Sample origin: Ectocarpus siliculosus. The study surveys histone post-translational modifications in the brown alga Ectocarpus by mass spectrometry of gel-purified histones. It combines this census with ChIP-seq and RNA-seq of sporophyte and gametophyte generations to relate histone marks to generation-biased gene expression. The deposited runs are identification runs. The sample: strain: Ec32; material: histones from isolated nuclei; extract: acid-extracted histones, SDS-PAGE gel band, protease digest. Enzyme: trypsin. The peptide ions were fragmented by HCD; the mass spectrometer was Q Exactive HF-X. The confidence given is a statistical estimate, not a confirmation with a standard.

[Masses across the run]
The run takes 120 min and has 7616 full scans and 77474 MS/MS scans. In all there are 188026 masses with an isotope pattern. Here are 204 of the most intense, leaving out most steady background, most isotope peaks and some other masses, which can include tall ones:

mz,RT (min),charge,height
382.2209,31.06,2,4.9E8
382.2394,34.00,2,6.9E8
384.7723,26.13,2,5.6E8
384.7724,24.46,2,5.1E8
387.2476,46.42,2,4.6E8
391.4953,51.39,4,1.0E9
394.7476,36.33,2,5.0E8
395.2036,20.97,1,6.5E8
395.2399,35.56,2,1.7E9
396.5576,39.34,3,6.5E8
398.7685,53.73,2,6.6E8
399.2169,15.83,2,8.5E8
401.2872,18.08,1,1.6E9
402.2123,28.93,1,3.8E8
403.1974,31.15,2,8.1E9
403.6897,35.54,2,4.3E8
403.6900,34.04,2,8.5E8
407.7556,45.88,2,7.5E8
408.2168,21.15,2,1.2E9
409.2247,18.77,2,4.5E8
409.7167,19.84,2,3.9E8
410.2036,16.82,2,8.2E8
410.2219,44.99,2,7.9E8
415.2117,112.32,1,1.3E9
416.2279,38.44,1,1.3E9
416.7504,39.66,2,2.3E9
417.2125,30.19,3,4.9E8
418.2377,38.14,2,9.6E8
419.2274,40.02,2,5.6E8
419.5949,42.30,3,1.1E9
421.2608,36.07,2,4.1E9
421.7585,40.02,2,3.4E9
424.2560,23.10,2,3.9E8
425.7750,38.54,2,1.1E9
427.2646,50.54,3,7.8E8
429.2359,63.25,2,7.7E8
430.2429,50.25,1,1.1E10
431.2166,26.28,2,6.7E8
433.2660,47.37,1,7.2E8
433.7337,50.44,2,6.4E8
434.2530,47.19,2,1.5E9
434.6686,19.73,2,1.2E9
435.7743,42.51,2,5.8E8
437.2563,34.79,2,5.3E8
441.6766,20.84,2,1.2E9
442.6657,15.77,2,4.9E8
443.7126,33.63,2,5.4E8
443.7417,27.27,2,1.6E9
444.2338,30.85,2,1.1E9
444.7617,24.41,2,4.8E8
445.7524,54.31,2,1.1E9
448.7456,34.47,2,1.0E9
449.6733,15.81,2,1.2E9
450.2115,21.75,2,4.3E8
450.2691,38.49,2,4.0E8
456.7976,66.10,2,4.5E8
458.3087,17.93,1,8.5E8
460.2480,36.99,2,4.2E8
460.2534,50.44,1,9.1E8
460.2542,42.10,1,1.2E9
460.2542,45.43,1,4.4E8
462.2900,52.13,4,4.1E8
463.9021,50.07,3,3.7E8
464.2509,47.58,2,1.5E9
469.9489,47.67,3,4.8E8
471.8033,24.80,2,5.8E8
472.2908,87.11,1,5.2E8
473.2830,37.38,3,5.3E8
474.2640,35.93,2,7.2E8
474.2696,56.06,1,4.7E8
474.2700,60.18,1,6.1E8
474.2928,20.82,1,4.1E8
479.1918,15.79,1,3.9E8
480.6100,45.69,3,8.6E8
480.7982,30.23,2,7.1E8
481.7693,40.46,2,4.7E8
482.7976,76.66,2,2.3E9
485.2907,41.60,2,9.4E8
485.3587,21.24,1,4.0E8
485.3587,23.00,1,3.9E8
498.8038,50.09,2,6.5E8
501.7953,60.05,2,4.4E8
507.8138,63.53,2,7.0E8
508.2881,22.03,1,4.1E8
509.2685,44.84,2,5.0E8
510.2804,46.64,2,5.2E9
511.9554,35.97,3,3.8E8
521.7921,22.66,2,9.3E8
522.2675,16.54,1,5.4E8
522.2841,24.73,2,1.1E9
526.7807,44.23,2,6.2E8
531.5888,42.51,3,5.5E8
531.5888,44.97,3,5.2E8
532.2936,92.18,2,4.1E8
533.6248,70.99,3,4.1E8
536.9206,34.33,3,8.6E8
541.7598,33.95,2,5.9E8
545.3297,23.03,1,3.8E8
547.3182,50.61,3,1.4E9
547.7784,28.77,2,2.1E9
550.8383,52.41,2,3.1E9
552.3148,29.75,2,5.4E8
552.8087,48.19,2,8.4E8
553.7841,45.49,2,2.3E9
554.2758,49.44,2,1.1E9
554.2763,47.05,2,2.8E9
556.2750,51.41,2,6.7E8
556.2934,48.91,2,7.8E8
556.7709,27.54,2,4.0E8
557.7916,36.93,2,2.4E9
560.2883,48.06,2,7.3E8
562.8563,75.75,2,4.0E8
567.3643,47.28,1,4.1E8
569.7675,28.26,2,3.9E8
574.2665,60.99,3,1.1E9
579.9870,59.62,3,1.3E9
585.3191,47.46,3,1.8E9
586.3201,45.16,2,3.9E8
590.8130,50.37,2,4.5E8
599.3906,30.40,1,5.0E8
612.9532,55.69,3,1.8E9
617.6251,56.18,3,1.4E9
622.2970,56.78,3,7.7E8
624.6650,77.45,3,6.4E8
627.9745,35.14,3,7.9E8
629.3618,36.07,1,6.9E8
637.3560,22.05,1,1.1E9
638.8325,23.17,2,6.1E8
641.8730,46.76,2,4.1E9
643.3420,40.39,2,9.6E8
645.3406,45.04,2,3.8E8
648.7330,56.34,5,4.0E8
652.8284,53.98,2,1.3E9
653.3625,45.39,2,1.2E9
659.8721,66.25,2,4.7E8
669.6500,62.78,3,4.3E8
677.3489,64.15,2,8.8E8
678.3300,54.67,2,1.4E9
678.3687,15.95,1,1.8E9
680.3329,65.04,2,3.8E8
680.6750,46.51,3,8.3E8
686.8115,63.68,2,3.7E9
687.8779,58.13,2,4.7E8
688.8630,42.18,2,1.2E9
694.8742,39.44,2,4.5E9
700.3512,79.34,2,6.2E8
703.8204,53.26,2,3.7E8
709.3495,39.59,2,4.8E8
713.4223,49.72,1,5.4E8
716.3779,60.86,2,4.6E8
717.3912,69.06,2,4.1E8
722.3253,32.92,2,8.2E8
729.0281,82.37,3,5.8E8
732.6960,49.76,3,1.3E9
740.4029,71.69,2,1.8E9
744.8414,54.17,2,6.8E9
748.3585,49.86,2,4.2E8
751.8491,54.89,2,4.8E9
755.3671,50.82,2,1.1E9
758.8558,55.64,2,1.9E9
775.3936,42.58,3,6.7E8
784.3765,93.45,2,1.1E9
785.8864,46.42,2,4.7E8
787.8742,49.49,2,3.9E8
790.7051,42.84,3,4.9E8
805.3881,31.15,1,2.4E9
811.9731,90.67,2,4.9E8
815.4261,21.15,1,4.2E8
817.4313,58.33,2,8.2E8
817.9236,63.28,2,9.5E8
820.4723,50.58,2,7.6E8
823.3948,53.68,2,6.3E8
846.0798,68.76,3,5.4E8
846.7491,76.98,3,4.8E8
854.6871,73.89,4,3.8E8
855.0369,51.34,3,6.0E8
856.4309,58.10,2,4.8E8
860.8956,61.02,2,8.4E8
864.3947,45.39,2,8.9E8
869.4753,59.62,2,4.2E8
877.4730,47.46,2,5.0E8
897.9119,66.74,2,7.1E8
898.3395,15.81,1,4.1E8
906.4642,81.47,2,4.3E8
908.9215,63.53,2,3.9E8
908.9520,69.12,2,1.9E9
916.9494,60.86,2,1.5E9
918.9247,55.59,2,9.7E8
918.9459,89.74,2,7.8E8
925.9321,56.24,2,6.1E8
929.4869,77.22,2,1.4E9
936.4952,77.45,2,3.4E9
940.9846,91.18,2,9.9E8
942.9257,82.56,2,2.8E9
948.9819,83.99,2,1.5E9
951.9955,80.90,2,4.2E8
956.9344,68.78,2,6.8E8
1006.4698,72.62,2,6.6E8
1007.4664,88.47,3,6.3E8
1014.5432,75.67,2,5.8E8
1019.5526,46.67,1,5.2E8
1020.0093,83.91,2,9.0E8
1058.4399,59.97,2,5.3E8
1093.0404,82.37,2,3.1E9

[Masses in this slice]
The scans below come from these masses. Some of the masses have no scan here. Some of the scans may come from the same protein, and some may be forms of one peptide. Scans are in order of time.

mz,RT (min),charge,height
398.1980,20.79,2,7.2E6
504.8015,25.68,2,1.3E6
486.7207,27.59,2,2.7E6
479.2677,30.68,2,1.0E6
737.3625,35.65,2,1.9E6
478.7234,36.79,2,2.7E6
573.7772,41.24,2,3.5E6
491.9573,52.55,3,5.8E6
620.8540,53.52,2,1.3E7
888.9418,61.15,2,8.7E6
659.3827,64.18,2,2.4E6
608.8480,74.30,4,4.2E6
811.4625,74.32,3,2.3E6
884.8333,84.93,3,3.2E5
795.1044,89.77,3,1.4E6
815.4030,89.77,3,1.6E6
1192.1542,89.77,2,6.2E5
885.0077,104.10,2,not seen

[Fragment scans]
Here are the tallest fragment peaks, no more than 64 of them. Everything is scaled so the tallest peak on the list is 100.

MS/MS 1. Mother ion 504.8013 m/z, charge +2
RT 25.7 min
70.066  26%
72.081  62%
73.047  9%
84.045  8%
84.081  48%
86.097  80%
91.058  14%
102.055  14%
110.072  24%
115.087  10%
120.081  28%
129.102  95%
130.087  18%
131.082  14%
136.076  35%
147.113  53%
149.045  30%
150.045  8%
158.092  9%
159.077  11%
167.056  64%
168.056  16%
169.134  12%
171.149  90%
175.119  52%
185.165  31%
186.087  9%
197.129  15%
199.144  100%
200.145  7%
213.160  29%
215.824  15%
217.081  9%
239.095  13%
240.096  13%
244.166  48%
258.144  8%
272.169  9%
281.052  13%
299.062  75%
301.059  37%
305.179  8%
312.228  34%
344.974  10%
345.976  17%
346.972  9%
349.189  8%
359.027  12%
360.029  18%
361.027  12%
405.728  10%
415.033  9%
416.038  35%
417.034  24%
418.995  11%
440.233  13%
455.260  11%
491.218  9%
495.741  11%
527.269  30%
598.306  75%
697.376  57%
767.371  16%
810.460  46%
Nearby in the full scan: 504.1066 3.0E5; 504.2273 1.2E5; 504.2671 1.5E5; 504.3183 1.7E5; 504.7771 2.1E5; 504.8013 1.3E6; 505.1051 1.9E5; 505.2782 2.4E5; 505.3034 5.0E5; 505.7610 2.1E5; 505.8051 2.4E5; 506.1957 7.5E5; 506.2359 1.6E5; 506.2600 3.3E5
Peaks accounted for:
  175.119 y1
  440.233 y4
  527.269 y5
  598.306 y6
  697.376 y7
  349.189 y7++
  810.460 y8
  405.728 y8++
  455.260 y9++
  199.144 b2
  312.228 b3
  158.092 y1-NH3
  171.149 a2
  131.082 int. AS-CO
  159.077 int. AS
  185.165 int. VI-CO
  213.160 int. VI
  258.144 int. VAS
  72.081 imm(V)
  86.097 imm(L/I)
  110.072 imm(H)
  200.145 b2 M+1
First choice: VVIVASGAHR - 99%
Protein: Oxidoreductase (Esi_0002_0188, D7FQ66)

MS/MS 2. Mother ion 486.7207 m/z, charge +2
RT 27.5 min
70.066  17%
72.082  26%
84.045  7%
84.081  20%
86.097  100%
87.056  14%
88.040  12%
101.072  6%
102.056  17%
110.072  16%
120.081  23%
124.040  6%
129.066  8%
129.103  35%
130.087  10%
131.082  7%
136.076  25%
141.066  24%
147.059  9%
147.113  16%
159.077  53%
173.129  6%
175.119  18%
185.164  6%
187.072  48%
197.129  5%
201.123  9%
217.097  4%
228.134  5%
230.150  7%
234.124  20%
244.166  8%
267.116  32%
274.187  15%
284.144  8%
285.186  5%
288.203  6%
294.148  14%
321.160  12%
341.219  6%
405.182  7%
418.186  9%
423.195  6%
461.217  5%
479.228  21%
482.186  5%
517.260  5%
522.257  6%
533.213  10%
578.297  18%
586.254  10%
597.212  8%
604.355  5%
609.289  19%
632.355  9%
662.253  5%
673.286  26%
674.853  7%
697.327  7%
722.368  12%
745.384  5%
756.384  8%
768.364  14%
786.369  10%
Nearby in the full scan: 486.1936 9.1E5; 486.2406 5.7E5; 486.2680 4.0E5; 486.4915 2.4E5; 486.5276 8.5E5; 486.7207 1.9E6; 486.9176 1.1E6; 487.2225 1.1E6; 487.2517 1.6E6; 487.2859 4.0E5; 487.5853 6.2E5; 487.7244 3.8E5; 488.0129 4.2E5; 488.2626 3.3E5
Peaks accounted for:
  147.113 y1
  294.148 y2
  423.195 y3
  586.254 y4
  673.286 y5
  786.369 y6
  187.072 b2
  129.103 y1-H2O
  130.087 y1-NH3
  230.150 y2-CH4SO
  405.182 y3-H2O
  522.257 y4-CH4SO
  609.289 y5-CH4SO
  722.368 y6-CH4SO
  768.364 y6-H2O
  159.077 a2
  84.045 imm(E-H2O)
  84.081 imm(K-NH3)
  86.097 imm(L/I)
  102.056 imm(E)
  136.076 imm(Y)
First choice: GELSYEM(+15.99)K - 99%
Protein: Plastid lipid-associated protein/fibrillin conserved domain-containing protein (Esi_0033_0059, D7FXJ9)

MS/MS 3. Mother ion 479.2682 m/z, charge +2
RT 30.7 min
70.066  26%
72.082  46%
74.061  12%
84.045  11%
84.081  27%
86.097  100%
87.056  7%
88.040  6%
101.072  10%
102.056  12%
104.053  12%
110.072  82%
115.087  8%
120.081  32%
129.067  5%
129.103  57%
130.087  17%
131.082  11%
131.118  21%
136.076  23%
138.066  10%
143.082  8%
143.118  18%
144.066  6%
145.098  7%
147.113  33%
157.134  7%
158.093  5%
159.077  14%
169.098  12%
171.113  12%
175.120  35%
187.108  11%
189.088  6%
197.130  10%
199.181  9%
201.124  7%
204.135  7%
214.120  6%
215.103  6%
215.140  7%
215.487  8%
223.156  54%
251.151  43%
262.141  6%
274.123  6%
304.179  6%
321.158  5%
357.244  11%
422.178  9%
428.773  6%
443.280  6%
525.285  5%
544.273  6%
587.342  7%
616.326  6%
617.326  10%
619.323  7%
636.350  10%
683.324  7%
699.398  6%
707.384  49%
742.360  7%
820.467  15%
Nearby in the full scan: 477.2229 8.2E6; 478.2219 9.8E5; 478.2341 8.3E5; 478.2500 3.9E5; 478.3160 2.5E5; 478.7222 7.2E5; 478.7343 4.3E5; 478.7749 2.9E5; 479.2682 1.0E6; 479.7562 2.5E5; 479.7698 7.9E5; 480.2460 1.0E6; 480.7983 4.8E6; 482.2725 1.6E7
Peaks accounted for:
  175.120 y1
  636.350 y6
  707.384 y7
  820.467 y8
  251.151 b2
  158.093 y1-NH3
  321.158 y2-NH3
  619.323 y6-NH3
  304.179 b3-H2O
  223.156 a2
  115.087 int. AA-CO
  143.082 int. AA
  143.118 int. LG-CO
  171.113 int. LG
  86.097 imm(L/I)
  110.072 imm(H)
  136.076 imm(Y)
First choice: HLAALGGYR - 99%
Protein: Oxidoreductase (Esi_0002_0188, D7FQ66)

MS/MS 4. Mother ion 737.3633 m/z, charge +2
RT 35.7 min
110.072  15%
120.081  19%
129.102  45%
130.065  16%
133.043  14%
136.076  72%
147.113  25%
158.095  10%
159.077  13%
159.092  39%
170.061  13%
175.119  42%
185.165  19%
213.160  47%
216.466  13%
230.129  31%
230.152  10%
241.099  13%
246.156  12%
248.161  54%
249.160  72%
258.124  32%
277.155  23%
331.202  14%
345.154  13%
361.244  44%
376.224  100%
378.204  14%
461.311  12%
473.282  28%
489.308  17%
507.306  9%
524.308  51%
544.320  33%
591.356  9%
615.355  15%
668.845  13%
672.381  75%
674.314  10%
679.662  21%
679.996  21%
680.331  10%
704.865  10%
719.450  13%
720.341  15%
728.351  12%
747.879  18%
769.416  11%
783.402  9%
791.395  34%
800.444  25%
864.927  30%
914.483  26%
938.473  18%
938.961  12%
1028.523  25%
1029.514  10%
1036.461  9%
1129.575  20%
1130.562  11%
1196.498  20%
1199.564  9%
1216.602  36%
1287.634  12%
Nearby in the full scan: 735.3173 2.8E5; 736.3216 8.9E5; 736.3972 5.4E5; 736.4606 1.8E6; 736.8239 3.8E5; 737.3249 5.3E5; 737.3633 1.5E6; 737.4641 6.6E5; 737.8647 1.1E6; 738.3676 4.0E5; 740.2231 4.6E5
Peaks accounted for:
  175.119 y1
  246.156 y2
  473.282 y5
  544.320 y6
  615.355 y7
  672.381 y8
  800.444 y9
  914.483 y10
  1028.523 y11
  1129.575 y12
  1216.602 y13
  1287.634 y14
  258.124 b2
  345.154 b3
  158.095 y1-NH3
  783.402 y9-NH3
  1199.564 y13-NH3
  230.129 a2
  728.351 precursor-H2O++
  159.092 imm(W)
First choice: WASTNNQGAAGGLAR - 99%
Protein: Oxidoreductase (Esi_0002_0188, D7FQ66)

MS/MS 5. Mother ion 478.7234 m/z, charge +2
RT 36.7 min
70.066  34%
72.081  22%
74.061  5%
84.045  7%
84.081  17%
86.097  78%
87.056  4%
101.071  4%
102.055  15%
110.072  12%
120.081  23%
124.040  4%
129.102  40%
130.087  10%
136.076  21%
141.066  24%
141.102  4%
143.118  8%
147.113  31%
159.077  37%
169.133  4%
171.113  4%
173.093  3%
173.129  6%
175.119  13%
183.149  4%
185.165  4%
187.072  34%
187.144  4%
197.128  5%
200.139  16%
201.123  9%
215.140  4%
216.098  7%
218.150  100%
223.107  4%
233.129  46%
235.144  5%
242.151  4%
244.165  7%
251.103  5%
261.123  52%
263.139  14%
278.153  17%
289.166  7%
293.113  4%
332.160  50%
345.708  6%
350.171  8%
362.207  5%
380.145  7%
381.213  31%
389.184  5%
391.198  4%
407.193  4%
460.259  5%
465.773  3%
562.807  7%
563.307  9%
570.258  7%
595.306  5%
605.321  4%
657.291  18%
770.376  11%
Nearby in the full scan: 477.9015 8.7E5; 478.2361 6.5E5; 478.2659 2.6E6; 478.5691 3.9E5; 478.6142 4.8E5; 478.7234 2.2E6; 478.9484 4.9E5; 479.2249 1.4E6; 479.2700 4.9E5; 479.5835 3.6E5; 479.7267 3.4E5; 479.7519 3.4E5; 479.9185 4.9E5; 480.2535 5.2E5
Relative to scan 2, the neutral mass is about 15.99 Da lighter. Shared peaks include that scan's b2 and y1. Shifted by that mass: that scan's y2 to 278.153, y3 to 407.193, y4 to 570.258, y5 to 657.291, y6 to 770.376.
Peaks accounted for:
  147.113 y1
  278.153 y2
  407.193 y3
  570.258 y4
  657.291 y5
  770.376 y6
  187.072 b2
  129.102 y1-H2O
  130.087 y1-NH3
  261.123 y2-NH3
  389.184 y3-H2O
  159.077 a2
  380.145 int. SYE
  84.045 imm(E-H2O)
  84.081 imm(K-NH3)
  86.097 imm(L/I)
  102.055 imm(E)
  136.076 imm(Y)
First choice: GELSYEMK - 99%
Protein: Plastid lipid-associated protein/fibrillin conserved domain-containing protein (Esi_0033_0059, D7FXJ9)

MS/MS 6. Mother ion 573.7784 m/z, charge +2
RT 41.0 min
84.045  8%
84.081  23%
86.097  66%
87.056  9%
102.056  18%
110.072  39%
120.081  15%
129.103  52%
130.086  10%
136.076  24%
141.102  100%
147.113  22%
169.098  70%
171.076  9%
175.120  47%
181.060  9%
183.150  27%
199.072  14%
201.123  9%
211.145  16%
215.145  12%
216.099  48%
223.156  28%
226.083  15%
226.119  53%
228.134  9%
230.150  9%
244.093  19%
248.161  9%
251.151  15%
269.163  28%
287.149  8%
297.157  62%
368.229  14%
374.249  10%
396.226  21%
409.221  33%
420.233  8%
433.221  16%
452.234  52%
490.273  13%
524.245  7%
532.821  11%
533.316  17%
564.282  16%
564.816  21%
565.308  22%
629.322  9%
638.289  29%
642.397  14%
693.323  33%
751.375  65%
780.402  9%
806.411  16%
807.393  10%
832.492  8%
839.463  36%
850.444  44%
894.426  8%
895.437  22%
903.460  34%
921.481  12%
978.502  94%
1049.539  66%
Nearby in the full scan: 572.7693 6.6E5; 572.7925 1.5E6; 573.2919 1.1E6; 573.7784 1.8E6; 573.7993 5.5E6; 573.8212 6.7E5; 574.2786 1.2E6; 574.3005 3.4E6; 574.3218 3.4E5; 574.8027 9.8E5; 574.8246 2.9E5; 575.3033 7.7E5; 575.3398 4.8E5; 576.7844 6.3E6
Peaks accounted for:
  175.120 y1
  564.282 y4
  693.323 y5
  806.411 y6
  903.460 y7
  452.234 y7++
  244.093 b2
  629.322 y5-CH4SO
  839.463 y7-CH4SO
  420.233 y7-CH4SO++
  226.083 b2-H2O
  87.056 a1
  216.099 a2
  84.045 imm(E-H2O)
  86.097 imm(L/I)
  102.056 imm(E)
First choice: NEPLEEM(+15.99)LR - 99%
Protein: Uncharacterized protein ycf54 (ycf54, D1J778)

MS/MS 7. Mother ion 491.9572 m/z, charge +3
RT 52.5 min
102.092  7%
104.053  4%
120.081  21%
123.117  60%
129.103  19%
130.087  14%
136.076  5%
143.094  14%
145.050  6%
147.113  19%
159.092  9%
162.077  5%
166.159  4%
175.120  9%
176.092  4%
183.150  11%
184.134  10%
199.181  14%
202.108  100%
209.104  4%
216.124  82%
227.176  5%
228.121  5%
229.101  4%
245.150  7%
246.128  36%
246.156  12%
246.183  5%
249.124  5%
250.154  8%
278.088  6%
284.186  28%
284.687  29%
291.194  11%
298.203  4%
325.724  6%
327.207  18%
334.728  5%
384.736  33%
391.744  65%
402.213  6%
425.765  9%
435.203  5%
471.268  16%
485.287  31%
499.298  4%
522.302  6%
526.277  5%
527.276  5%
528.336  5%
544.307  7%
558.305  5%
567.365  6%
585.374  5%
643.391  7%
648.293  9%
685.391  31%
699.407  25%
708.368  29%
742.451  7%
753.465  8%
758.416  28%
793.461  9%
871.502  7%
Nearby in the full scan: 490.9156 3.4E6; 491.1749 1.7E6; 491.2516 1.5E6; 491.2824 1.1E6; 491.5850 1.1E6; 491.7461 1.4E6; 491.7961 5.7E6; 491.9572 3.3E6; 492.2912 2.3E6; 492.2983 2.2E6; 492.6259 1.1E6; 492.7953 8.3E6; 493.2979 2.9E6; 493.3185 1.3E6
Peaks accounted for:
  147.113 y1
  246.183 y2
  793.461 y6
  471.268 b4
  558.305 b9++
  129.103 y1-H2O
  130.087 y1-NH3
  120.081 imm(F)
  159.092 imm(W)
First choice: REGKPITFWLVK - 90%
Protein: Uncharacterized protein ycf54 (ycf54, D1J778)

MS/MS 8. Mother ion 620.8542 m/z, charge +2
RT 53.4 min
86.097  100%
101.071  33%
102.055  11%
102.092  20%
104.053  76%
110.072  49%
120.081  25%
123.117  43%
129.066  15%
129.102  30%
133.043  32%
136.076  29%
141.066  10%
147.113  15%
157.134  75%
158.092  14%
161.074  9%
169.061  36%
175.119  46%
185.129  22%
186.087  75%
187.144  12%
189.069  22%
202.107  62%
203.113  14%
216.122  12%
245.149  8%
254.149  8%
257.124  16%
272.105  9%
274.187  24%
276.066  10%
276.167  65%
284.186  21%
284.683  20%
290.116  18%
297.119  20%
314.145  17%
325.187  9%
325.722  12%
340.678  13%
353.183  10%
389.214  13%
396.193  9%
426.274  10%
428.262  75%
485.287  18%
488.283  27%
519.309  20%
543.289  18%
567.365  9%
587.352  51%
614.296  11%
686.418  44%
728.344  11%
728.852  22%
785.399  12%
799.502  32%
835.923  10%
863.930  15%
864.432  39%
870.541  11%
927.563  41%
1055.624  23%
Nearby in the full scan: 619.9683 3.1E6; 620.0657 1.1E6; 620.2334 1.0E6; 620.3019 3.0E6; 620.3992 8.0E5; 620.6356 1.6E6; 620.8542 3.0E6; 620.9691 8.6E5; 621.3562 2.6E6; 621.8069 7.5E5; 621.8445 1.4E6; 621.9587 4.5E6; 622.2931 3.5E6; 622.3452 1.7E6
Peaks accounted for:
  274.187 y2
  389.214 y3
  488.283 y4
  587.352 y5
  686.418 y6
  799.502 y7
  870.541 y8
  927.563 y9
  1055.624 y10
  186.087 b2
  314.145 b3
  519.309 y10-H2O++
  169.061 b2-NH3
  297.119 b3-NH3
  158.092 a2
  257.124 int. QGA
  86.097 imm(L/I)
  101.071 imm(Q)
First choice: GQQGALVVVDRV - 99%
Protein: Plastid lipid-associated protein/fibrillin conserved domain-containing protein (Esi_0033_0059, D7FXJ9)

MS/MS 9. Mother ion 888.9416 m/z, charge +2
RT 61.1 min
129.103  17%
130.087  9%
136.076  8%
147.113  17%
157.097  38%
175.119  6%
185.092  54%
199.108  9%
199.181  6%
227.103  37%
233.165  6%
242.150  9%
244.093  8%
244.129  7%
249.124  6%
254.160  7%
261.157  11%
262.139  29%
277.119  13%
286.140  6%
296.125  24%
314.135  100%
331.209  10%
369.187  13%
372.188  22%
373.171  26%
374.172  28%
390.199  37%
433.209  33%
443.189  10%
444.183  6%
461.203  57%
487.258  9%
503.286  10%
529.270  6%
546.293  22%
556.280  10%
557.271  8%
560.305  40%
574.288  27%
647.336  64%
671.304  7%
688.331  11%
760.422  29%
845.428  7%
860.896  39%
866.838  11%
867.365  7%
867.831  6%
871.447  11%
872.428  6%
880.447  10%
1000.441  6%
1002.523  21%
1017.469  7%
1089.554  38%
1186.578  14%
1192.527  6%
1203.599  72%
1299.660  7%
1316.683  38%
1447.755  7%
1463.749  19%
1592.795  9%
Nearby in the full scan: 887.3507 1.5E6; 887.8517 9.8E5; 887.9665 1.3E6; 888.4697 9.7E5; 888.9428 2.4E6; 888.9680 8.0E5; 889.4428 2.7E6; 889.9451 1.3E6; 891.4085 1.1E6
Peaks accounted for:
  147.113 y1
  262.139 y2
  390.199 y3
  503.286 y4
  560.305 y5
  647.336 y6
  760.422 y7
  1002.523 y9
  1089.554 y10
  1203.599 y11
  1316.683 y12
  1463.749 y13
  1592.795 y14
  845.428 y15++
  185.092 b2
  314.135 b3
  461.203 b4
  574.288 b5
  688.331 b6
  1017.469 b9
  129.103 y1-H2O
  130.087 y1-NH3
  244.129 y2-H2O
  372.188 y3-H2O
  373.171 y3-NH3
  871.447 y8-NH3
  1186.578 y11-NH3
  1299.660 y12-NH3
  296.125 b3-H2O
  443.189 b4-H2O
  556.280 b5-H2O
  671.304 b6-NH3
  1000.441 b9-NH3
  157.097 a2
  286.140 a3
  433.209 a4
  546.293 a5
  199.108 int. PE-CO
  227.103 int. PE
  242.150 int. QL
  244.093 int. QD
  249.124 int. EF-CO
  277.119 int. EF
  374.172 int. PEF
  444.183 int. NSNQ
  487.258 int. PEFL
First choice: SPEFLNSNQLSGIQDK - 99%
Protein: Uncharacterized protein ycf54 (ycf54, D1J778)

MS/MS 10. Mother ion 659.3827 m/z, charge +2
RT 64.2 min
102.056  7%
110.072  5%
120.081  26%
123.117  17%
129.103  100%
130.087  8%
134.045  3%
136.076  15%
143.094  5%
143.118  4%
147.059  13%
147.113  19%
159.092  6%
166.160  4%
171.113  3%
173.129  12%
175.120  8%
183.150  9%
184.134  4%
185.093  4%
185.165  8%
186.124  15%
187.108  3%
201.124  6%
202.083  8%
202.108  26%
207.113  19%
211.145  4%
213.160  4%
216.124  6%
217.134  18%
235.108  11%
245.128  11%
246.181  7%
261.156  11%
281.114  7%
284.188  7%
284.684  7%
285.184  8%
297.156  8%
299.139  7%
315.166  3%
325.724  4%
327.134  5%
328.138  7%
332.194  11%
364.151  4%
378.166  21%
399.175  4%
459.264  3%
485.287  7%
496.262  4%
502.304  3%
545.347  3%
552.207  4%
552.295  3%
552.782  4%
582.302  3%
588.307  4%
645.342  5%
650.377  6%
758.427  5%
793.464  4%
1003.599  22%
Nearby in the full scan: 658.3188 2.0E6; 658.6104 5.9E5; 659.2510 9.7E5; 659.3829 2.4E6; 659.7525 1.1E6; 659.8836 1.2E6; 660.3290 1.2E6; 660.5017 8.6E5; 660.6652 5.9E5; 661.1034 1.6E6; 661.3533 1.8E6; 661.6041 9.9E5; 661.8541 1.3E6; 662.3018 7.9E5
Against scan 7, the neutral mass is about 156.10 Da lighter. The peaks in common include scan 7's y1, y2 and y6. Moved by the same mass: scan 7's b4 to 315.166 (b3 here).
Peaks accounted for:
  147.113 y1
  246.181 y2
  545.347 y4
  793.464 y6
  1003.599 y8
  502.304 y8++
  315.166 b3
  129.103 y1-H2O
  130.087 y1-NH3
  297.156 b3-H2O
  102.056 a1
  650.377 precursor-H2O++
  120.081 imm(F)
  159.092 imm(W)
First choice: EGKPITFWLVK - 99%
Protein: Uncharacterized protein ycf54 (ycf54, D1J778)

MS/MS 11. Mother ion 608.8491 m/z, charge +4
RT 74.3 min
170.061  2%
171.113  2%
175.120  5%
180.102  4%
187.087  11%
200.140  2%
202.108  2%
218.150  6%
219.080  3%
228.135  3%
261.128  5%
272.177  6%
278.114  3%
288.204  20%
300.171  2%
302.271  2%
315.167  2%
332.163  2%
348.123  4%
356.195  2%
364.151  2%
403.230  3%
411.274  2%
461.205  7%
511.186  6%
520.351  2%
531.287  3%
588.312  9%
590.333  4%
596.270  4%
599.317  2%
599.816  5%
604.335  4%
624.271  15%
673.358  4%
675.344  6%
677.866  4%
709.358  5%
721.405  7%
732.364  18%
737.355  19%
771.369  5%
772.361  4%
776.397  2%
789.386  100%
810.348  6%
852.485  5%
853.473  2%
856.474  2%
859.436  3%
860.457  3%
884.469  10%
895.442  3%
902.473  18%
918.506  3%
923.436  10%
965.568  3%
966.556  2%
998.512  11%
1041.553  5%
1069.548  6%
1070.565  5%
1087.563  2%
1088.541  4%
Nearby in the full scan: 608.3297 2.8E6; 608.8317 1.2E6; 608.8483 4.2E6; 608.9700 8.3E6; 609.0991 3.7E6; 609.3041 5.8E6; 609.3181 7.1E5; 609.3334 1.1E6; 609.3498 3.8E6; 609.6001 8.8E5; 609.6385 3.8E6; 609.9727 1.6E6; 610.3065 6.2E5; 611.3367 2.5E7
Peaks accounted for:
  520.351 y4
  852.485 y8
  965.568 y9
  918.506 y16++
  228.135 b2
  356.195 b3
  604.335 b10++
  403.230 b10+++
  677.866 b11++
  200.140 a2
First choice: LNQLKPVNYHFIIGSSTFLLK - 90%
Protein: Uncharacterized protein ycf54 (ycf54, D1J778)
Probable second peptide in the scan: IM(+15.99)AEYIWIGGSGQDLR, 3+, precursor 608.97. Ions: y1 175.120, b2 261.128, y2 288.204, b3 332.163, b4 461.205, y4 531.287, y5 588.312, b5 624.271, y6 675.344, y7 732.364, b6 737.355, y8 789.386, y9 902.473, b7 923.436

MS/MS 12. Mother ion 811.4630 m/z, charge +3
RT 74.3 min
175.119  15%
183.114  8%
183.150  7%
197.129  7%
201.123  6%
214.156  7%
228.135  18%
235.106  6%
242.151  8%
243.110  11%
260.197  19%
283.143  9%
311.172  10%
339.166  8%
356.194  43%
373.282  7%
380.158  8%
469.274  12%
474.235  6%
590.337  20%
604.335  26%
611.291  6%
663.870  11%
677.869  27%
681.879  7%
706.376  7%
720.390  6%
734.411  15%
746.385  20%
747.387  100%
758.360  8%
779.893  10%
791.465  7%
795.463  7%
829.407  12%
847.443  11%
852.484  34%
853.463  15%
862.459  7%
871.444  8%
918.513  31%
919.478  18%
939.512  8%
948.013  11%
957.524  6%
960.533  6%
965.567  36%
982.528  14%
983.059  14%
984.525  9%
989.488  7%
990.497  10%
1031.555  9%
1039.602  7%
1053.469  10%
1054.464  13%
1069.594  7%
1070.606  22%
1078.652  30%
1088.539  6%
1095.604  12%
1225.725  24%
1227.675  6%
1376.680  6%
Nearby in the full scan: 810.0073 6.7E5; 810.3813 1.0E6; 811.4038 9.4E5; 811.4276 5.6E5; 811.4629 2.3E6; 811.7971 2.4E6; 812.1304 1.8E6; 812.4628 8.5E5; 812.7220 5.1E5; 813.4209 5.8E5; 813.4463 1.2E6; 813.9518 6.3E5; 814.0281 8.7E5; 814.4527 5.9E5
Same neutral mass as scan 11, in a different charge state and at about the same time. Shared peaks include scan 11's b2, b3, b10++, b11++, y8, y9 and y16++.
Peaks accounted for:
  260.197 y2
  373.282 y3
  795.463 y7
  852.484 y8
  965.567 y9
  1078.652 y10
  1225.725 y11
  918.513 y16++
  228.135 b2
  356.194 b3
  469.274 b4
  1070.606 b9
  604.335 b10++
  677.869 b11++
  734.411 b12++
  339.166 b3-NH3
  948.013 b17-H2O++
  197.129 int. PV
  214.156 int. QL-CO
  242.151 int. QL
  243.110 int. NQ
  311.172 int. PVN
  474.235 int. PVNY
  611.291 int. PVNYH
  758.360 int. PVNYHF
First choice: LNQLKPVNYHFIIGSSTFLLK - 99%
Protein: Uncharacterized protein ycf54 (ycf54, D1J778)

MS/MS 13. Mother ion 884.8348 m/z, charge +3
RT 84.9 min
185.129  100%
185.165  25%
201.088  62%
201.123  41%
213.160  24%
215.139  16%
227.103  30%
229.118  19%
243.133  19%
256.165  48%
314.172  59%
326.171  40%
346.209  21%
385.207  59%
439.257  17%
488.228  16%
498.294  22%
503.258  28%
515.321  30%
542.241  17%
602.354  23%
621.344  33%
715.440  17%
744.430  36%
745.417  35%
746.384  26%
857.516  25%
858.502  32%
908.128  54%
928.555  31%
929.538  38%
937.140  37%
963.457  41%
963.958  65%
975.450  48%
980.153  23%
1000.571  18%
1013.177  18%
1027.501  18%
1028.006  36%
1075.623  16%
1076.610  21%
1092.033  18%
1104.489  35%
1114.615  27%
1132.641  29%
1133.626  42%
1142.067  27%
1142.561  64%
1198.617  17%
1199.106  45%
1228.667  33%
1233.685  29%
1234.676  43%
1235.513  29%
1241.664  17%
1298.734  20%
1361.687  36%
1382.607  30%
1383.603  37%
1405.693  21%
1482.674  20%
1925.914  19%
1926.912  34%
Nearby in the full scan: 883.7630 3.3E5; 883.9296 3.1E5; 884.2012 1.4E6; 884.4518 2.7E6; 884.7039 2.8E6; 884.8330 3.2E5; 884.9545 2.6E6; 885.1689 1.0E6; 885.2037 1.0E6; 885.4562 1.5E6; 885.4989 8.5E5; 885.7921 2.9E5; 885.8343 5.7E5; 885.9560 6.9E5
Peaks accounted for:
  515.321 y5
  602.354 y6
  715.440 y7
  1000.571 y10
  1114.615 y11
  1298.734 y13
  621.344 b11++
  201.123 y4-NH3++
  498.294 y5-NH3
  1076.610 b10-H2O
First choice: LRLQNVAQGNFIALNGDILSPLASK - 90%
Protein: Uncharacterized protein ycf54 (ycf54, D1J778)
Probable second peptide in the scan: ALAELVESPEVITQKPSFIVFMEGGDKDEQAR, 4+, precursor 884.20. Ions: b2 185.129, b3 256.165, b4 385.207, y4 503.258, y6 746.384, y9 975.450, y10 1104.489, y12 1382.607, y17 1925.914

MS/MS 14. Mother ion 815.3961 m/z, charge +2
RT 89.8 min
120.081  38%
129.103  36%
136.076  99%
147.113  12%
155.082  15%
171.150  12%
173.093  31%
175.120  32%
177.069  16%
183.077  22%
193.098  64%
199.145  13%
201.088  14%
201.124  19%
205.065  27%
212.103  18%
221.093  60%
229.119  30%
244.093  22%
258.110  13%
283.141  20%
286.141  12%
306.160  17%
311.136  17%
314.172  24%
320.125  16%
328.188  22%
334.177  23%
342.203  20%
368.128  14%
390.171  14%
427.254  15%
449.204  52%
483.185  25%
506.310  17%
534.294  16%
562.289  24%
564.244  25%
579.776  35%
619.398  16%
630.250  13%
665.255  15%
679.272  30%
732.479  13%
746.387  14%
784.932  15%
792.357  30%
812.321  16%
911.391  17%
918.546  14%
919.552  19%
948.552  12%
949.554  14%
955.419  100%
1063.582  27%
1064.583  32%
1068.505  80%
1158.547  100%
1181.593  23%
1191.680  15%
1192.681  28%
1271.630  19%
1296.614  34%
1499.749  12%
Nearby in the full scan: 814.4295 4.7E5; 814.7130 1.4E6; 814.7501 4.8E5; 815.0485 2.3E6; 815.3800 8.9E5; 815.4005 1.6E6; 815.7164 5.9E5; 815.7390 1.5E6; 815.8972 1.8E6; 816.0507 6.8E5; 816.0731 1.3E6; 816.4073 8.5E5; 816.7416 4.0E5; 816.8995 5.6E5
Peaks accounted for:
  175.120 y1
  306.160 y2
  564.244 y4
  679.272 y5
  792.357 y6
  955.419 y7
  1068.505 y8
  1181.593 y9
  1296.614 y10
  221.093 b2
  334.177 b3
  449.204 b4
  562.289 b5
  193.098 a2
  534.294 a5
  201.124 int. LD-CO
  229.119 int. LD
  342.203 int. LDI
  136.076 imm(Y)
First choice: GYLDIIYLDEEMR - 99%
Protein: Plastid lipid-associated protein/fibrillin conserved domain-containing protein (Esi_0033_0059, D7FXJ9)
Probable second peptide in the scan: EAGADGFVVVDLLPDEAHDFVTK, 3+, precursor 815.40. Ions: y1 147.113, b2 201.088, b3 258.110, y6 746.387, y10 1158.547, y11 1271.630, y13 1499.749

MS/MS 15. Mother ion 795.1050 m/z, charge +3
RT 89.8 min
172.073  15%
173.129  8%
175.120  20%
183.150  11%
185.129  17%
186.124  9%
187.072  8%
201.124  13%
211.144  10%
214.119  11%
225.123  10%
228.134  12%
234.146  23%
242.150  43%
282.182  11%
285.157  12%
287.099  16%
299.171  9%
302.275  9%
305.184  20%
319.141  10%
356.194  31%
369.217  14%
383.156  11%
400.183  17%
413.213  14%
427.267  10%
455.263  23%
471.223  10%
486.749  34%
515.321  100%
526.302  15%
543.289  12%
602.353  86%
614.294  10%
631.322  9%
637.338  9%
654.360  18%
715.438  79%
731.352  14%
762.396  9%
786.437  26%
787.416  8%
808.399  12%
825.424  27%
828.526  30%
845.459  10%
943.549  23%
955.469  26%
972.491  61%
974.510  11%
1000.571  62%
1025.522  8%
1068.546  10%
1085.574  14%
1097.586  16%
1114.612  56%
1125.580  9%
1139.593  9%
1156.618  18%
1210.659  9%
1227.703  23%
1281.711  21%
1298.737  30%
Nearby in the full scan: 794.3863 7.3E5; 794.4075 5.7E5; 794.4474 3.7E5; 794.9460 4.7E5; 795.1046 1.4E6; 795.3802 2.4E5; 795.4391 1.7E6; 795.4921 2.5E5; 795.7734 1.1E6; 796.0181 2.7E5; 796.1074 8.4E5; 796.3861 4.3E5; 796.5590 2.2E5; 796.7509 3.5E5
Relative to scan 13, the neutral mass is about 269.19 Da lighter. Shared peaks include that scan's y5, y6, y7, y10, y11 and y13.
Peaks accounted for:
  234.146 y2
  305.184 y3
  515.321 y5
  602.353 y6
  715.438 y7
  828.526 y8
  943.549 y9
  1000.571 y10
  1114.612 y11
  1227.703 y12
  1298.737 y13
  242.150 b2
  356.194 b3
  455.263 b4
  526.302 b5
  654.360 b6
  825.424 b8
  972.491 b9
  1085.574 b10
  1156.618 b11
  201.124 y4-NH3++
  1097.586 y11-NH3
  1281.711 y13-NH3
  225.123 b2-NH3
  637.338 b6-NH3
  808.399 b8-NH3
  955.469 b9-NH3
  1068.546 b10-NH3
  1139.593 b11-NH3
  427.267 a4
  172.073 int. GN
  183.150 int. PL-CO
  185.129 int. IA
  186.124 int. NV-CO
  211.144 int. PL
  214.119 int. NV
  228.134 int. LN
  282.182 int. PLA
  285.157 int. NVA
  287.099 int. NGD
  299.171 int. VAQ
  319.141 int. GNF
  369.217 int. SPLA
  400.183 int. LNGD
  413.213 int. QNVA
First choice: LQNVAQGNFIALNGDILSPLASK - 99%
Protein: Uncharacterized protein ycf54 (ycf54, D1J778)

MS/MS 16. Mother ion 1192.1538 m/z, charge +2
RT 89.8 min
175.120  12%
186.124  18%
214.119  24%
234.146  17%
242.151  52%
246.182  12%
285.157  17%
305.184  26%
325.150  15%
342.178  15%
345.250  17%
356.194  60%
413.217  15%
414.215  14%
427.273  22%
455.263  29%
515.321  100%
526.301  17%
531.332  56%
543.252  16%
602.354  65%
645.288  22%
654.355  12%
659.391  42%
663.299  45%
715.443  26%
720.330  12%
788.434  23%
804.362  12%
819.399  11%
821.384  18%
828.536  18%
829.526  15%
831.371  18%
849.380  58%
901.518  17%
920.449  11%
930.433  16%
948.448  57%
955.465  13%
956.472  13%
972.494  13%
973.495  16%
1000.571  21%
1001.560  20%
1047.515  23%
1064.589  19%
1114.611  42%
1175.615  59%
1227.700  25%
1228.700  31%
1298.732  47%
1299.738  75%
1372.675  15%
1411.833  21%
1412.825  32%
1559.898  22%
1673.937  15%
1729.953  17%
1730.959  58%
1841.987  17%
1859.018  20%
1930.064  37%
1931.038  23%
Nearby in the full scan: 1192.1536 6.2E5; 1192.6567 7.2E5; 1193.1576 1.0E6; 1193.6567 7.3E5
The same neutral mass as scan 15, at another charge and at about the same time. The peaks in common include scan 15's y3, y5, y6, y7, y10, y11, y12 and y13.
Peaks accounted for:
  234.146 y2
  305.184 y3
  515.321 y5
  602.354 y6
  715.443 y7
  1000.571 y10
  1114.611 y11
  1227.700 y12
  1298.732 y13
  1411.833 y14
  1729.953 y17
  242.151 b2
  356.194 b3
  455.263 b4
  526.301 b5
  654.355 b6
  972.494 b9
  955.465 b9-NH3
  285.157 int. NVA
  342.178 int. QNV
  413.217 int. QNVA
  956.472 b9-NH3 M+1
  973.495 b9 M+1
  1228.700 y12 M+1
  1299.738 y13 M+1
  1412.825 y14 M+1
First choice: LQNVAQGNFIALNGDILSPLASK - 99%
Protein: Uncharacterized protein ycf54 (ycf54, D1J778)

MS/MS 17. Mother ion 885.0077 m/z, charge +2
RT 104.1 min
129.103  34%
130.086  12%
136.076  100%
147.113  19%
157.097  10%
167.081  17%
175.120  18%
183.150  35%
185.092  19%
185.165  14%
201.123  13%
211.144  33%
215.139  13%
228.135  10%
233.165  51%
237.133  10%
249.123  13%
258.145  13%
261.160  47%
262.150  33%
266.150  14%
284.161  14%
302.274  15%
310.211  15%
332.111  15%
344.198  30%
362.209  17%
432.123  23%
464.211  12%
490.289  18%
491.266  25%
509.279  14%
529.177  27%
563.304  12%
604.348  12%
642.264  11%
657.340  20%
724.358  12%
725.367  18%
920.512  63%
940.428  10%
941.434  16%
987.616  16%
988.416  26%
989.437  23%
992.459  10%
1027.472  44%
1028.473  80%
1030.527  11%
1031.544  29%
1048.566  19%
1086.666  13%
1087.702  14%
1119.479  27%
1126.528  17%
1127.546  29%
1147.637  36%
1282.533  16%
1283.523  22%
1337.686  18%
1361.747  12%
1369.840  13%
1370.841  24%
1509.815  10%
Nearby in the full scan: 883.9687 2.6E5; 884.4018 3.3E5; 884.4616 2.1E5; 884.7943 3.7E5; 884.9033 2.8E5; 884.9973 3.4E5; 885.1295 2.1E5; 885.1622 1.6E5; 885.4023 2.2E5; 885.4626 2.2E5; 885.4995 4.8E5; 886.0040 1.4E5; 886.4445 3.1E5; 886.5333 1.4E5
Peaks accounted for:
  147.113 y1
  563.304 y5
  920.512 y8
  1048.566 y9
  1147.637 y10
  261.160 b2
  509.279 b4
  129.103 y1-H2O
  130.086 y1-NH3
  258.145 y2-H2O
  1031.544 y9-NH3
  491.266 b4-H2O
  604.348 b5-H2O
  233.165 a2
  344.198 int. IFT-H2O
  362.209 int. IFT
First choice: FIFTLVQPFLTSVEK - 90%
Protein: Oxidoreductase (Esi_0002_0188, D7FQ66)

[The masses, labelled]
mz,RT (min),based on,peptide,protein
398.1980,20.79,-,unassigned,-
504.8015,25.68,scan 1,VVIVASGAHR,Oxidoreductase (D7FQ66)
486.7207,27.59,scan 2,GELSYEM(+15.99)K,Plastid lipid-associated protein/fibrillin conserved domain-containing protein (D7FXJ9)
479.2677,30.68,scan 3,HLAALGGYR,Oxidoreductase (D7FQ66)
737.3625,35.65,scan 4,WASTNNQGAAGGLAR,Oxidoreductase (D7FQ66)
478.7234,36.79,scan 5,GELSYEMK,Plastid lipid-associated protein/fibrillin conserved domain-containing protein (D7FXJ9)
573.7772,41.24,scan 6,NEPLEEM(+15.99)LR,ycf54
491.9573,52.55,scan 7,REGKPITFWLVK,ycf54
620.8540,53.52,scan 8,GQQGALVVVDRV,Plastid lipid-associated protein/fibrillin conserved domain-containing protein (D7FXJ9)
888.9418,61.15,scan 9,SPEFLNSNQLSGIQDK,ycf54
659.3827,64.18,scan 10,EGKPITFWLVK,ycf54
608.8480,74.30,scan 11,LNQLKPVNYHFIIGSSTFLLK,ycf54
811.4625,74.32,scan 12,LNQLKPVNYHFIIGSSTFLLK,ycf54
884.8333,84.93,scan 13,LRLQNVAQGNFIALNGDILSPLASK,ycf54
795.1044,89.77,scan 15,LQNVAQGNFIALNGDILSPLASK,ycf54
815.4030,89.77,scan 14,GYLDIIYLDEEMR,Plastid lipid-associated protein/fibrillin conserved domain-containing protein (D7FXJ9)
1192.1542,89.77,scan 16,LQNVAQGNFIALNGDILSPLASK,ycf54
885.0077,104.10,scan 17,FIFTLVQPFLTSVEK,Oxidoreductase (D7FQ66)

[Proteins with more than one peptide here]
- Scans 1, 3, 4 and 17: 4 peptides of Oxidoreductase (Esi_0002_0188, D7FQ66). These scans cover residues 46-54, 163-187 and 265-279 of its 341 residues.
- Scans 2, 5, 8 and 14: 3 peptides of Plastid lipid-associated protein/fibrillin conserved domain-containing protein (Esi_0033_0059, D7FXJ9). These scans cover residues 264-271, 276-288 and 292-303 of its 303 residues.
- Scans 6, 7, 9, 10, 11, 12, 13, 15 and 16: 7 peptides of Uncharacterized protein ycf54 (ycf54, D1J778). These scans cover residues 53-82, 90-117 and 144-168 of its 172 residues.